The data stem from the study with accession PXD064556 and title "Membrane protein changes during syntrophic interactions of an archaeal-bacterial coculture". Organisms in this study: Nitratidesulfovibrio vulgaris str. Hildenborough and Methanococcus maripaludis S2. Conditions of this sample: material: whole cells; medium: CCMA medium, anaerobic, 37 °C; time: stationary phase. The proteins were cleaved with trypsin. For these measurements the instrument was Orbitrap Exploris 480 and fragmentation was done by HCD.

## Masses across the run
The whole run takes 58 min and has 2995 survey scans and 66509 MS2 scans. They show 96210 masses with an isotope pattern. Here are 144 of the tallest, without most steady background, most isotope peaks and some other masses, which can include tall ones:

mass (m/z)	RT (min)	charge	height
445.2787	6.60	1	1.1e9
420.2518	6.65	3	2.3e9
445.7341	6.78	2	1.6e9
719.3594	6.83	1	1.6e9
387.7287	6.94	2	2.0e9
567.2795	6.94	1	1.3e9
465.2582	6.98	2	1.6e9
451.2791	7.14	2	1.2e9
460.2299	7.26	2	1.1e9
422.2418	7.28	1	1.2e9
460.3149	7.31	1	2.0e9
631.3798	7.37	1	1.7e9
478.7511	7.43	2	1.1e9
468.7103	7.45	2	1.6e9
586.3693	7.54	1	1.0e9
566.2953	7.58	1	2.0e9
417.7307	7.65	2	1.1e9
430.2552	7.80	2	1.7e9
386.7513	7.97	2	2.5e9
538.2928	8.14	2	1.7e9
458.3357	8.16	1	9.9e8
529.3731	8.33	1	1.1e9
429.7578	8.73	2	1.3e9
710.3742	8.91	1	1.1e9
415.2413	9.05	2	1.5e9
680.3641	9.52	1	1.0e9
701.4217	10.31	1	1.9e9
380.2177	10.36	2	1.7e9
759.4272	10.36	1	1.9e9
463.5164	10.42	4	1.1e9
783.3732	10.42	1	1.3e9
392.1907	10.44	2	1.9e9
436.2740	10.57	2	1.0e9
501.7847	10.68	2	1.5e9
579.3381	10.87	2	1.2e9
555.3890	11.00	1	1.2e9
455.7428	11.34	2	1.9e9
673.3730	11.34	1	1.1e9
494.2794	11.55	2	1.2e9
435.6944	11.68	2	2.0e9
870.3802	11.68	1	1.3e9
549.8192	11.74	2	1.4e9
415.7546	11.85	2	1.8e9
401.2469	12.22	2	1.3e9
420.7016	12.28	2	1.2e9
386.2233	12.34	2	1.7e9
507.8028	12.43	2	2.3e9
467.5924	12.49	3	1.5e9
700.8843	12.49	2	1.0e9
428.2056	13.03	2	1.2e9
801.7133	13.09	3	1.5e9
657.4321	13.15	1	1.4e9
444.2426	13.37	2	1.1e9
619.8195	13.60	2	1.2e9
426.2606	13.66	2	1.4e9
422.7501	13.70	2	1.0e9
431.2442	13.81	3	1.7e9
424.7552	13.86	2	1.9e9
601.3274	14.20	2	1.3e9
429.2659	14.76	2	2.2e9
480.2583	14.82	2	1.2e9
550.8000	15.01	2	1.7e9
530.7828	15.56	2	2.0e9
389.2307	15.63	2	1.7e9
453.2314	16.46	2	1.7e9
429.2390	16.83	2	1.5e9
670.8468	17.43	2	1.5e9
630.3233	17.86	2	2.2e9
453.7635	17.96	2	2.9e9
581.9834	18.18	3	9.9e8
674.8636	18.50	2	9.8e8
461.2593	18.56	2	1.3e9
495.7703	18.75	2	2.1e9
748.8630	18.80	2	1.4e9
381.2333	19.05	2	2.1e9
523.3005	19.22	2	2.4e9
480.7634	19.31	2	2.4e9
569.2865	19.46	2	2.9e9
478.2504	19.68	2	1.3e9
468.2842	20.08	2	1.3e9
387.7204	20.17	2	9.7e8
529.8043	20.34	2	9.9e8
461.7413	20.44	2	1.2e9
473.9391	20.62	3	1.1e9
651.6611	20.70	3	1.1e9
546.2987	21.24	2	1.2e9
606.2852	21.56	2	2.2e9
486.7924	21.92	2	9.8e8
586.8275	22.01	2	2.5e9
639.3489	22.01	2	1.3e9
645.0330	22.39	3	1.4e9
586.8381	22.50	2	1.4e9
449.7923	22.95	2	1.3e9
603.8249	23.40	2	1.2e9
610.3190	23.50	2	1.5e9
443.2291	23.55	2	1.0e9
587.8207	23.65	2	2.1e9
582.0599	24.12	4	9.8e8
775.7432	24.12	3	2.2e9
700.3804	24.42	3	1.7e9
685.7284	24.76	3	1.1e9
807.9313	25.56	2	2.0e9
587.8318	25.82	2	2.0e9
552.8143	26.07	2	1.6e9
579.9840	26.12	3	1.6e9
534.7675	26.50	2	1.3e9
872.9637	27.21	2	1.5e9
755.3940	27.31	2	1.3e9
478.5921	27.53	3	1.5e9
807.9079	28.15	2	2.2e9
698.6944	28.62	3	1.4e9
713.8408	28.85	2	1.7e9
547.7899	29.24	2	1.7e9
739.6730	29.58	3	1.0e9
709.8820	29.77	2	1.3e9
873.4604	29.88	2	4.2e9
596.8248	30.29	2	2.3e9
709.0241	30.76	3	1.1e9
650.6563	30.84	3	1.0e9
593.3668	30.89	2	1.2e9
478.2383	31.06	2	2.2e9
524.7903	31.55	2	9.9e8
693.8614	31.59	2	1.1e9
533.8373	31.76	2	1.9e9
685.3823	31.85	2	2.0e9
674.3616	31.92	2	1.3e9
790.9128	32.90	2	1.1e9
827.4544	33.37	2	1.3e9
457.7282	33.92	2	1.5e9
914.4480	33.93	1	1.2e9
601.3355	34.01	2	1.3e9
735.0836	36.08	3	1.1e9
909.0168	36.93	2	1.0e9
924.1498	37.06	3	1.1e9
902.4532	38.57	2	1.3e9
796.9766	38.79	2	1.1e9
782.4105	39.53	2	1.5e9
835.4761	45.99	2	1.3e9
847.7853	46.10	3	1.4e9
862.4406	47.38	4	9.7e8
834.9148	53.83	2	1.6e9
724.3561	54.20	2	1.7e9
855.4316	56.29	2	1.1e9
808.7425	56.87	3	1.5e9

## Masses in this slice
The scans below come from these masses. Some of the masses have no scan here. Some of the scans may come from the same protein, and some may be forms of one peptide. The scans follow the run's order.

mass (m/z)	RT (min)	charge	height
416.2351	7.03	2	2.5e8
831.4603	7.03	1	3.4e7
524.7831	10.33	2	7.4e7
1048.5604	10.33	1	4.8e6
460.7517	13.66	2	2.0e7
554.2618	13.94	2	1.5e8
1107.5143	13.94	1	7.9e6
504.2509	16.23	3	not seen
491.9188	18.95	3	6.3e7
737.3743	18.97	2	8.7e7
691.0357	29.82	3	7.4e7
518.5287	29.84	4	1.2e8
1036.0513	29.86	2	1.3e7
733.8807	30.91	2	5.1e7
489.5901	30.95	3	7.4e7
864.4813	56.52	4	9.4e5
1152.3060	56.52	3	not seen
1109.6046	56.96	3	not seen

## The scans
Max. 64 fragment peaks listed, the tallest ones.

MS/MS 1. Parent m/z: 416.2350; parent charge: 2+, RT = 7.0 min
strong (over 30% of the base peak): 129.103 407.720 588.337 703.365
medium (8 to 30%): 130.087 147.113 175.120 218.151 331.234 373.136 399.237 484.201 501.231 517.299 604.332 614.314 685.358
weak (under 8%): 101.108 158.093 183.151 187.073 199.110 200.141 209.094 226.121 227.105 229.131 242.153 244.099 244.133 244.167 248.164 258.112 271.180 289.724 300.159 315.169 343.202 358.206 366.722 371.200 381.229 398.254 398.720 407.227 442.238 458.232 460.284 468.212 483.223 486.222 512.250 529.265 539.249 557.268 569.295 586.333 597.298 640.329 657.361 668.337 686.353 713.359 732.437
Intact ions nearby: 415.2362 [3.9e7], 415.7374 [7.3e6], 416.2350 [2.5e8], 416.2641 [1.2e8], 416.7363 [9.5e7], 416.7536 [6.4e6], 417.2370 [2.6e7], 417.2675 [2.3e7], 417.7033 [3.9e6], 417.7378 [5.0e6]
Candidate: KDAGELAK (very high, 98%)
Source protein: H(2)/formate:CoB-CoM heterodisulfide,ferredoxin reductase subunit A (hdrA, Q6LWL2, Methanococcus maripaludis)
Marked peaks: 101.108 is a1, 129.103 is y1-H2O, 130.087 is y1-NH3, 147.113 is y1, 187.073 is internal-DA, 200.141 is y2-H2O, 218.151 is y2, 226.121 is b2-H2O, 227.105 is b2-NH3, 244.133 is b2, 258.112 is internal-AGE, 300.159 is internal-GEL, 315.169 is b3, 331.234 is y3, 373.136 is internal-DAGE, 407.227 is precursor-H2O++, 407.720 is precursor-NH3++, 460.284 is y4, 483.223 is b5-H2O, 484.201 is b5-NH3, 501.231 is b5, 517.299 is y5, 588.337 is y6, 597.298 is b6-NH3, 614.314 is b6, 657.361 is a7, 668.337 is b7-NH3, 685.358 is b7, 703.365 is y7

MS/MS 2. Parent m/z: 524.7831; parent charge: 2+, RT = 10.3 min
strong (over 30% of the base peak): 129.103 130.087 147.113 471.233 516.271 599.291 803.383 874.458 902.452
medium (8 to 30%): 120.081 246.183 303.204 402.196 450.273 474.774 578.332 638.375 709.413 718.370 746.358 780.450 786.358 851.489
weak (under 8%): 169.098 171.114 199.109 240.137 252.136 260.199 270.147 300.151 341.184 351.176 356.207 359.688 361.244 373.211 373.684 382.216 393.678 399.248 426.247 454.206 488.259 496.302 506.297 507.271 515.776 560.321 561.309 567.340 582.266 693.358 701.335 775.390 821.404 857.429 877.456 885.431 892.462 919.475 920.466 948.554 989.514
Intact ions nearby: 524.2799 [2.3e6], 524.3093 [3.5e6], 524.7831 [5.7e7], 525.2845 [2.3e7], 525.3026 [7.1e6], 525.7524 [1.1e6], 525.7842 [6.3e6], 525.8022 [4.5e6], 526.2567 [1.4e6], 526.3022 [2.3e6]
Candidate: RAQDQFGVK (very high, 99%)
Source protein: H(2)/formate:CoB-CoM heterodisulfide,ferredoxin reductase subunit A (hdrA, Q6LWL2, Methanococcus maripaludis)
Marked peaks: 120.081 is F immonium, 129.103 is y1-H2O, 130.087 is y1-NH3, 147.113 is y1, 246.183 is y2, 300.151 is b5++, 303.204 is y3, 356.207 is b3, 373.684 is b6++, 393.678 is b7-NH3++, 402.196 is b7++, 450.273 is y4, 454.206 is b4-NH3, 471.233 is b4, 515.776 is precursor-H2O++, 516.271 is precursor-NH3++, 561.309 is y5-NH3, 578.332 is y5, 582.266 is b5-NH3, 599.291 is b5, 693.358 is y6, 718.370 is a6, 746.358 is b6, 775.390 is a7, 786.358 is b7-NH3, 803.383 is b7, 874.458 is a8, 885.431 is b8-NH3, 892.462 is y8, 902.452 is b8
Probably mixed in: TPAAAAAHIAR (2+, m/z 525.30): 199.109 is b2, 270.147 is b3, 341.184 is b4, 496.302 is y4, 567.340 is y5, 638.375 is y6, 709.413 is y7, 780.450 is y8, 851.489 is y9

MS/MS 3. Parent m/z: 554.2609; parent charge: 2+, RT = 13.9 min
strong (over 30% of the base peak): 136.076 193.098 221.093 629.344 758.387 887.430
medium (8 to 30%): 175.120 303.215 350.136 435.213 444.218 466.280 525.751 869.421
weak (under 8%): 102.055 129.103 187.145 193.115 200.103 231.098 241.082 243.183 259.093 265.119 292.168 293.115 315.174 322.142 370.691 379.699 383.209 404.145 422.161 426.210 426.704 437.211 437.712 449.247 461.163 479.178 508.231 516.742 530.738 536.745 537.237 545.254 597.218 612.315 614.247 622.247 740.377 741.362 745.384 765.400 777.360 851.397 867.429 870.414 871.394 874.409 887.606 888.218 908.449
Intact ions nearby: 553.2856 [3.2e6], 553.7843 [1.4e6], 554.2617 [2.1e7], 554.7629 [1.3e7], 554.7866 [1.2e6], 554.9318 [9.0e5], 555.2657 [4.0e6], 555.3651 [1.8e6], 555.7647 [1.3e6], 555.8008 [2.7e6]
Candidate: GYEEYYKR (very high, 99%)
Source protein: H(2)/formate:CoB-CoM heterodisulfide,ferredoxin reductase subunit A (hdrA, Q6LWL2, Methanococcus maripaludis)
Marked peaks: 102.055 is E immonium, 136.076 is Y immonium, 175.120 is y1, 193.098 is a2, 221.093 is b2, 231.098 is internal-EE-CO, 241.082 is internal-EE-H2O, 259.093 is internal-EE, 265.119 is internal-YE-CO, 292.168 is internal-YK, 293.115 is internal-YE, 303.215 is y2, 315.174 is y4++, 322.142 is a3, 350.136 is b3, 370.691 is y5-H2O++, 379.699 is y5++, 404.145 is internal-YEE-H2O, 422.161 is internal-YEE, 435.213 is y6-H2O++, 444.218 is y6++, 466.280 is y3, 479.178 is b4, 516.742 is y7-H2O++, 525.751 is y7++, 545.254 is precursor-H2O++, 612.315 is y4-NH3, 629.344 is y4, 740.377 is y5-H2O, 741.362 is y5-NH3, 758.387 is y5, 869.421 is y6-H2O, 887.430 is y6

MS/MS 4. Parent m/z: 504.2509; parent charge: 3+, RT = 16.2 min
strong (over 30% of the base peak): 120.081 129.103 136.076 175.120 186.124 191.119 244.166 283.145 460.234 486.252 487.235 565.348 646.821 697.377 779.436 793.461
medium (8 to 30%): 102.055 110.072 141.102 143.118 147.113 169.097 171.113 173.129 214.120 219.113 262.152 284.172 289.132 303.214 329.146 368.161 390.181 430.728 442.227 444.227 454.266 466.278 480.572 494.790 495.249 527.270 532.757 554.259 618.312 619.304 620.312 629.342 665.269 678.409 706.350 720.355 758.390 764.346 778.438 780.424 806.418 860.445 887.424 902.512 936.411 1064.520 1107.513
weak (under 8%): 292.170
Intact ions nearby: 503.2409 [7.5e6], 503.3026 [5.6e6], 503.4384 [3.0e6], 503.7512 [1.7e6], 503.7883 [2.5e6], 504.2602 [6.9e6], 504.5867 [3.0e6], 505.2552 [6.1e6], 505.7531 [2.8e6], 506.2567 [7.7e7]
Relative to scan 3, this peptide measures about 403.22 Da heavier. The peaks in common include that scan's y1, y2, y3, y4, y5 and y6.
Candidate: AFGKGYEEYYKR (very high, 99%)
Source protein: H(2)/formate:CoB-CoM heterodisulfide,ferredoxin reductase subunit A (hdrA, Q6LWL2, Methanococcus maripaludis)
Marked peaks: 102.055 is E immonium, 120.081 is F immonium, 136.076 is Y immonium, 175.120 is y1, 191.119 is a2, 219.113 is b2, 303.214 is y2, 444.227 is b5-NH3, 466.278 is y3, 480.572 is y11+++, 554.259 is y8++, 618.312 is y9++, 629.342 is y4, 646.821 is y10++, 720.355 is y11++, 758.390 is y5, 887.424 is y6, 1107.513 is y8

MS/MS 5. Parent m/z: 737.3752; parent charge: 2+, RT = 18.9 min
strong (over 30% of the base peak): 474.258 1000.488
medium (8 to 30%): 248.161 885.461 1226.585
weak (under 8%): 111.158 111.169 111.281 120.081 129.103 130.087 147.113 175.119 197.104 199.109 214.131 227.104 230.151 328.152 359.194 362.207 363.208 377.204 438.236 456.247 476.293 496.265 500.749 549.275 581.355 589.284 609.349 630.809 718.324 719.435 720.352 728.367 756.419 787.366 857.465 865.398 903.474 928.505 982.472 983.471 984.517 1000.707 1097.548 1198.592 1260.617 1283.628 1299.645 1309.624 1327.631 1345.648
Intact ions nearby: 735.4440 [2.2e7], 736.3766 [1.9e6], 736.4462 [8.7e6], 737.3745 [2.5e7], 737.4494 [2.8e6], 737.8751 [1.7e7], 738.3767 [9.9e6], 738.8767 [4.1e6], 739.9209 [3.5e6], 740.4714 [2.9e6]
Candidate: GRPANIFEDPETK (very high, 99%)
Source protein: H(2)/formate:CoB-CoM heterodisulfide,ferredoxin reductase subunit A (hdrA, Q6LWL2, Methanococcus maripaludis)
Marked peaks: 120.081 is F immonium, 129.103 is y1-H2O, 130.087 is y1-NH3, 147.113 is y1, 197.104 is b2-NH3, 199.109 is internal-PE-CO, 214.131 is b2, 227.104 is internal-PE, 230.151 is y2-H2O, 248.161 is y2, 328.152 is internal-PET, 359.194 is y3-H2O, 377.204 is y3, 456.247 is y4-H2O, 474.258 is y4, 496.265 is b5, 500.749 is b9++, 549.275 is b10++, 581.355 is a6, 589.284 is y5, 609.349 is b6, 630.809 is y11++, 718.324 is y6, 728.367 is precursor-H2O++, 756.419 is b7, 857.465 is a8, 865.398 is y7, 885.461 is b8, 982.472 is b9-H2O, 983.471 is b9-NH3, 1000.488 is b9, 1097.548 is b10, 1198.592 is a11, 1226.585 is b11, 1260.617 is y11, 1299.645 is a12, 1309.624 is b12-H2O, 1327.631 is b12

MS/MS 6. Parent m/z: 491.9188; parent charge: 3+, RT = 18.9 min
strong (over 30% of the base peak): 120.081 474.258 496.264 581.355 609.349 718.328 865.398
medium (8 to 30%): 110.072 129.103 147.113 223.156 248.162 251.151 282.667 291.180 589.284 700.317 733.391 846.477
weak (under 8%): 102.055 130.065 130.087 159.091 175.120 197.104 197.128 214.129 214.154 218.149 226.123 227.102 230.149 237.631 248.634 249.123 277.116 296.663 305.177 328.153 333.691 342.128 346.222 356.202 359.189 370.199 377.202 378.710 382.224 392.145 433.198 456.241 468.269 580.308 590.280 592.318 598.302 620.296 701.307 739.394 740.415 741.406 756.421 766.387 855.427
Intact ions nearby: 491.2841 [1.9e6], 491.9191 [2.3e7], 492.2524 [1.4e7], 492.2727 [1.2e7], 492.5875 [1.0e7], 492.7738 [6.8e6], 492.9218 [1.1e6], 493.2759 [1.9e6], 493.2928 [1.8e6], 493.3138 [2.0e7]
The same neutral mass as scan 5, in a different charge state and at about the same time. Recurring here: scan 5's b7, y1, y2, y3, y4, y5, y6 and y7.
Candidate: GRPANIFEDPETK (very high, 99%)
Source protein: H(2)/formate:CoB-CoM heterodisulfide,ferredoxin reductase subunit A (hdrA, Q6LWL2, Methanococcus maripaludis)
Marked peaks: 102.055 is E immonium, 120.081 is F immonium, 129.103 is y1-H2O, 130.087 is y1-NH3, 147.113 is y1, 197.104 is b2-NH3, 214.129 is b2, 227.102 is internal-PE, 230.149 is y2-H2O, 237.631 is y4++, 248.162 is y2, 248.634 is b5++, 296.663 is b6-NH3++, 305.177 is b6++, 328.153 is internal-PET, 342.128 is internal-EDP, 359.189 is y3-H2O, 370.199 is b7-NH3++, 377.202 is y3, 378.710 is b7++, 382.224 is b4, 392.145 is internal-FED, 433.198 is y7++, 456.241 is y4-H2O, 468.269 is a5, 474.258 is y4, 496.264 is b5, 581.355 is a6, 589.284 is y5, 592.318 is b6-NH3, 609.349 is b6, 700.317 is y6-H2O, 701.307 is y6-NH3, 718.328 is y6, 739.394 is b7-NH3, 756.421 is b7, 865.398 is y7
Probably mixed in: HLLESWAK (2+, m/z 492.27): 218.149 is y2, 251.151 is b2, 580.308 is b5, 733.391 is y6, 766.387 is b6, 846.477 is y7

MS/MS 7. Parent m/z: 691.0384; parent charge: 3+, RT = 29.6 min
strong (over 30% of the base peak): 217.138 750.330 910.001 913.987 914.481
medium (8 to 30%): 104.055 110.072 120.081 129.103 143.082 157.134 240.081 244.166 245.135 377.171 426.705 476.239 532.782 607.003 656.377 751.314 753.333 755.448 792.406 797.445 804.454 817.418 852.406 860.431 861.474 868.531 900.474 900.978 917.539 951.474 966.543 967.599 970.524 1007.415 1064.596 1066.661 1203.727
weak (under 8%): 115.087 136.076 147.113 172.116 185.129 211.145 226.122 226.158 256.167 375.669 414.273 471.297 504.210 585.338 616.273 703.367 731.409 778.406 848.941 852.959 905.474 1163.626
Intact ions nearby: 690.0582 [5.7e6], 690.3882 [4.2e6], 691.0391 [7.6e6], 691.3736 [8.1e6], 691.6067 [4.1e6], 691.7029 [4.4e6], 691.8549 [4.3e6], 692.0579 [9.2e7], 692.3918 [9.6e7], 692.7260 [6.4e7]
Candidate: MLGIDRGPEGFFKELHPK (low, 60%)
Source protein: H(2)/formate:CoB-CoM heterodisulfide,ferredoxin reductase subunit A (hdrA, Q6LWL2, Methanococcus maripaludis), if the peptide is right
Marked peaks: 104.055 is M immonium, 110.072 is H immonium, 120.081 is F immonium, 129.103 is y1-H2O, 147.113 is y1, 217.138 is a2, 226.158 is y2-H2O, 244.166 is y2, 245.135 is b2, 476.239 is b9-H2O++, 905.474 is b16-H2O++, 913.987 is y16++, 914.481 is b16++, 951.474 is b9-H2O, 970.524 is y17++

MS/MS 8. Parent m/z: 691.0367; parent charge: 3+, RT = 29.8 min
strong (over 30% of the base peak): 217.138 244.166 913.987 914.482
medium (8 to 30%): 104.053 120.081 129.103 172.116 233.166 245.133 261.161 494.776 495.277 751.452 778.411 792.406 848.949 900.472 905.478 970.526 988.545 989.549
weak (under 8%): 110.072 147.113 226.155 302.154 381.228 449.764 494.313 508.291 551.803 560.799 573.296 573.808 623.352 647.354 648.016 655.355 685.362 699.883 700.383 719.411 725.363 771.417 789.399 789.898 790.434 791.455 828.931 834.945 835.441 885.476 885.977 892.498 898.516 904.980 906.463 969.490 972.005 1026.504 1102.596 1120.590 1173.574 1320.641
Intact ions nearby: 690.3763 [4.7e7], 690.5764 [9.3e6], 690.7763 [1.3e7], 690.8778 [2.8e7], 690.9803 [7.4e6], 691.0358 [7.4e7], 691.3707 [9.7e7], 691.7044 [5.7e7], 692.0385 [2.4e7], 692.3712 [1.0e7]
Candidate: MLGIDRGPEGFFKELHPK (very high, 99%)
Source protein: H(2)/formate:CoB-CoM heterodisulfide,ferredoxin reductase subunit A (hdrA, Q6LWL2, Methanococcus maripaludis)
Marked peaks: 104.053 is M immonium, 110.072 is H immonium, 120.081 is F immonium, 129.103 is y1-H2O, 147.113 is y1, 217.138 is a2, 226.155 is y2-H2O, 244.166 is y2, 245.133 is b2, 302.154 is b3, 381.228 is y3, 449.764 is y7++, 494.313 is y4, 508.291 is internal-KELH, 551.803 is y9++, 623.352 is y5, 647.354 is y17+++, 685.362 is precursor-NH3+++, 751.452 is y6, 771.417 is y13++, 789.399 is b14++, 789.898 is b14++ isotope, 828.931 is y14++, 885.476 is y15++, 885.977 is y15++ isotope, 898.516 is y7, 904.980 is y16-H2O++, 905.478 is y16-NH3++, 913.987 is y16++, 914.482 is b16++, 969.490 is b9, 970.526 is y17++, 1026.504 is b10, 1102.596 is y9, 1173.574 is b11, 1320.641 is b12

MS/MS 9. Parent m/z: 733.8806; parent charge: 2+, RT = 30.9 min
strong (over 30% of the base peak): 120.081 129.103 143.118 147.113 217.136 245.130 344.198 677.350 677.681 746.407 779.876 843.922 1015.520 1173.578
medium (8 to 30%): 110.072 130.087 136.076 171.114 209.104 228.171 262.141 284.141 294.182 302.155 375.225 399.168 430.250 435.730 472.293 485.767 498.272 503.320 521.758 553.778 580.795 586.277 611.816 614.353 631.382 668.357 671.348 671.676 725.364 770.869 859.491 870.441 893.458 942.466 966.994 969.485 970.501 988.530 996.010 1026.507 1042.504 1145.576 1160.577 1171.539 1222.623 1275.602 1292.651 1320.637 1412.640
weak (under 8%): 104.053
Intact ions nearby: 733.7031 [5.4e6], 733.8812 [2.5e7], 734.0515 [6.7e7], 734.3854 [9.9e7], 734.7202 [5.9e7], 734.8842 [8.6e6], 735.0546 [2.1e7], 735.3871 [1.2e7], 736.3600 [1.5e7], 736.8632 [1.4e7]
Compared with scan 8, the neutral mass is about 604.34 Da lighter. The peaks in common include scan 8's b2, b3, b9, b10, b11, b12 and y1. Moved by the same mass, divided by the ion's charge: scan 8's y7 to 294.182 (y2 here), y16++ to 611.816 (y11++ here), y17++ to 668.357 (y12++ here).
Candidate: MLGIDRGPEGFFK (very high, 99%)
Source protein: H(2)/formate:CoB-CoM heterodisulfide,ferredoxin reductase subunit A (hdrA, Q6LWL2, Methanococcus maripaludis)
Marked peaks: 104.053 is M immonium, 120.081 is F immonium, 129.103 is y1-H2O, 130.087 is y1-NH3, 147.113 is y1, 217.136 is a2, 245.130 is b2, 284.141 is b3-H2O, 294.182 is y2, 302.155 is b3, 498.272 is y4, 611.816 is y11++, 668.357 is y12++, 725.364 is precursor-NH3++, 969.485 is b9, 1026.507 is b10, 1145.576 is a11, 1173.578 is b11, 1222.623 is y11, 1292.651 is a12, 1320.637 is b12
Probably mixed in: GIPFVKPWDGDELDQKLDK (3+, m/z 734.05): 171.114 is b2, 262.141 is y2, 375.225 is y3, 503.320 is y4, 631.382 is y5, 746.407 is y6, 859.491 is y7, 988.530 is y8, 1160.577 is y10, 1275.602 is y11

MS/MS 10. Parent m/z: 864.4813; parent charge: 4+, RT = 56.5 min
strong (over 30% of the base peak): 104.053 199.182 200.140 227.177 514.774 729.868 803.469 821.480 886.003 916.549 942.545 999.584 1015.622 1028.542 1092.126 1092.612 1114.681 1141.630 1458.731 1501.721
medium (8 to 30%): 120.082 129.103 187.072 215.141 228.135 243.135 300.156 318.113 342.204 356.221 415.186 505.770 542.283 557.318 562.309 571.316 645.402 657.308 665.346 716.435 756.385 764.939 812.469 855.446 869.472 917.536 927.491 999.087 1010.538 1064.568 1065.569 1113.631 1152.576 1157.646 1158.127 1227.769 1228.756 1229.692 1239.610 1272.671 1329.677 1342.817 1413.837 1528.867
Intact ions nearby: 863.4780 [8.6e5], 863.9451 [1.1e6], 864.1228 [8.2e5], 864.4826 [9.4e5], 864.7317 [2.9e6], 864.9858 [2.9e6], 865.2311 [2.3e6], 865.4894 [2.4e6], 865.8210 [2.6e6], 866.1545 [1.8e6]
Candidate: NLTVRVEDTLMGEILEIDADLVVLSAGLEAKK (very high, 99%)
Source protein: H(2)/formate:CoB-CoM heterodisulfide,ferredoxin reductase subunit A (hdrA, Q6LWL2, Methanococcus maripaludis)
Marked peaks: 104.053 is M immonium, 129.103 is y1-H2O, 187.072 is internal-GE, 199.182 is internal-IL-CO, 200.140 is a2, 215.141 is internal-LT, 227.177 is internal-IL, 228.135 is b2, 243.135 is internal-EI, 300.156 is internal-GEI, 318.113 is internal-MGE, 356.221 is internal-EIL, 415.186 is internal-IDAD, 505.770 is b9-H2O++, 514.774 is b9++, 562.309 is b10-H2O++, 571.316 is b10++, 645.402 is y6, 665.346 is b12++, 716.435 is y7, 729.868 is b13++, 764.939 is y15++, 803.469 is y8, 812.469 is b7, 821.480 is y16++, 886.003 is y17++, 916.549 is y9, 927.491 is b8, 942.545 is y18++, 999.087 is y19++, 999.584 is y19++ isotope, 1010.538 is b9-H2O, 1015.622 is y10, 1028.542 is b9, 1092.126 is y21++, 1113.631 is a10, 1114.681 is y11, 1141.630 is b10, 1157.646 is y22++, 1227.769 is y12, 1272.671 is b11, 1329.677 is b12, 1342.817 is y13, 1413.837 is y14, 1458.731 is b13, 1528.867 is y15

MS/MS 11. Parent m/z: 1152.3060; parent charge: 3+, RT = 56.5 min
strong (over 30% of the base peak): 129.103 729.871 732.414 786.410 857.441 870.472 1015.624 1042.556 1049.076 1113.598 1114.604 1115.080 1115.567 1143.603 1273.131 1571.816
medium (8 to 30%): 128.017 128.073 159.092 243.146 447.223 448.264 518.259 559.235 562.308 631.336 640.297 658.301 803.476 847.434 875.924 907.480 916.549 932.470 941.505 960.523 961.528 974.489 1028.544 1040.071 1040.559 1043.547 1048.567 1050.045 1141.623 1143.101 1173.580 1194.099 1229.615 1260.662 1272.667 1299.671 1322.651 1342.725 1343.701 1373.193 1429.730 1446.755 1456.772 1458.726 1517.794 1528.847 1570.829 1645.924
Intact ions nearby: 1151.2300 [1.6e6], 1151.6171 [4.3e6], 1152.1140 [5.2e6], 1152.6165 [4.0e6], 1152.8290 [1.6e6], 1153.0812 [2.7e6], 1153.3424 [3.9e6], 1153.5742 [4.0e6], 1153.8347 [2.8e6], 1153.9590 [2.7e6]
The same neutral mass as scan 10, at another charge and at about the same time. The peaks in common include scan 10's b10, b11, b13, b13++, y8, y9, y10 and y15.
Candidate: NLTVRVEDTLMGEILEIDADLVVLSAGLEAKK (high, 90%)
Source protein: H(2)/formate:CoB-CoM heterodisulfide,ferredoxin reductase subunit A (hdrA, Q6LWL2, Methanococcus maripaludis)
Marked peaks: 129.103 is y1-H2O, 562.308 is b10-H2O++, 729.871 is b13++, 786.410 is b14++, 803.476 is y8, 907.480 is b16++, 916.549 is y9, 1015.624 is y10, 1028.544 is b9, 1141.623 is b10, 1272.667 is b11, 1458.726 is b13, 1528.847 is y15, 1571.816 is b14
Probably mixed in: ATGDDVVKASVEAVIDGINKLMG (2+, m/z 1151.61): 448.264 is y4, 559.235 is b6, 732.414 is y7, 847.434 is y8, 857.441 is b9, 960.523 is y9, 1043.547 is b11

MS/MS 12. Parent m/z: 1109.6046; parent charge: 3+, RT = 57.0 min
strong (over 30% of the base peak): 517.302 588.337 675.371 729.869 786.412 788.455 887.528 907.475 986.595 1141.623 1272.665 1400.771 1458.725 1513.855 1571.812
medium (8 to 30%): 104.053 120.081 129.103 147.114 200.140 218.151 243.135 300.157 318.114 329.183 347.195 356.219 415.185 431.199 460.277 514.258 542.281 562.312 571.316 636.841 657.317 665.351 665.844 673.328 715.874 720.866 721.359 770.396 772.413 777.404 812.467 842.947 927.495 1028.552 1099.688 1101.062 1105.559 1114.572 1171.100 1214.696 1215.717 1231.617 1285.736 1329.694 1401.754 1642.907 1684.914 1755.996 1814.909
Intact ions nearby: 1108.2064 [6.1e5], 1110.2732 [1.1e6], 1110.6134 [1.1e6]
Against scan 10, the neutral mass is about 128.10 Da lighter. Shared peaks include that scan's b9, b10, b10++, b11, b12, b12++, b13 and b13++. Moved by the same mass: scan 10's y6 to 517.302 (y5 here), y7 to 588.337 (y6 here), y8 to 675.371 (y7 here), y9 to 788.455 (y8 here), y10 to 887.528 (y9 here).
Candidate: NLTVRVEDTLMGEILEIDADLVVLSAGLEAK (very high, 99%)
Source protein: H(2)/formate:CoB-CoM heterodisulfide,ferredoxin reductase subunit A (hdrA, Q6LWL2, Methanococcus maripaludis)
Marked peaks: 104.053 is M immonium, 129.103 is y1-H2O, 147.114 is y1, 200.140 is a2, 218.151 is y2, 243.135 is internal-EI, 300.157 is internal-GEI, 318.114 is internal-MGE, 329.183 is b3, 347.195 is y3, 356.219 is internal-EIL, 415.185 is internal-IDAD, 431.199 is internal-LMGE, 460.277 is y4, 517.302 is y5, 562.312 is b10-H2O++, 571.316 is b10++, 588.337 is y6, 636.841 is b11++, 665.351 is b12++, 675.371 is y7, 720.866 is b13-H2O++, 721.359 is b13-NH3++, 729.869 is b13++, 777.404 is b14-H2O++, 786.412 is b14++, 788.455 is y8, 812.467 is b7, 842.947 is b15++, 887.528 is y9, 907.475 is b16++, 927.495 is b8, 986.595 is y10, 1028.552 is b9, 1099.688 is y11, 1105.559 is b20-H2O++, 1114.572 is b20++, 1141.623 is b10, 1171.100 is b21++, 1214.696 is y12, 1272.665 is b11, 1285.736 is y13, 1329.694 is b12, 1400.771 is y14, 1458.725 is b13, 1513.855 is y15, 1571.812 is b14, 1642.907 is y16, 1684.914 is b15, 1755.996 is y17

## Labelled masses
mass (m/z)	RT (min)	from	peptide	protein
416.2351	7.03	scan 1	KDAGELAK	hdrA
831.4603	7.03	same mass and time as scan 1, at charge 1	KDAGELAK	hdrA
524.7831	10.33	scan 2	RAQDQFGVK	hdrA
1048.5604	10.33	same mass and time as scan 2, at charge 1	RAQDQFGVK	hdrA
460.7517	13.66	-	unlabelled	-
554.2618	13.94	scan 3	GYEEYYKR	hdrA
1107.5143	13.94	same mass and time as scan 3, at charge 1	GYEEYYKR	hdrA
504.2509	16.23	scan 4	AFGKGYEEYYKR	hdrA
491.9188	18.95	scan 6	GRPANIFEDPETK	hdrA
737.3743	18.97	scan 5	GRPANIFEDPETK	hdrA
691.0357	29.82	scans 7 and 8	MLGIDRGPEGFFKELHPK	hdrA
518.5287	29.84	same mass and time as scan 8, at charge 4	MLGIDRGPEGFFKELHPK	hdrA
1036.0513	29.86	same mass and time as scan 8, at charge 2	MLGIDRGPEGFFKELHPK	hdrA
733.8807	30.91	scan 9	MLGIDRGPEGFFK	hdrA
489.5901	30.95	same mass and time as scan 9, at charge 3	MLGIDRGPEGFFK	hdrA
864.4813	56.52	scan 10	NLTVRVEDTLMGEILEIDADLVVLSAGLEAKK	hdrA
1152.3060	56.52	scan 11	NLTVRVEDTLMGEILEIDADLVVLSAGLEAKK	hdrA
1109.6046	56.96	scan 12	NLTVRVEDTLMGEILEIDADLVVLSAGLEAK	hdrA

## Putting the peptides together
- Scans 1, 2, 3, 4, 5, 6, 8, 9, 10, 11 and 12: 9 peptides of H(2)/formate:CoB-CoM heterodisulfide,ferredoxin reductase subunit A (hdrA, Q6LWL2, Methanococcus maripaludis). These scans cover residues 432-451 and 455-524 of its 658 residues. Scan 7 may belong here too.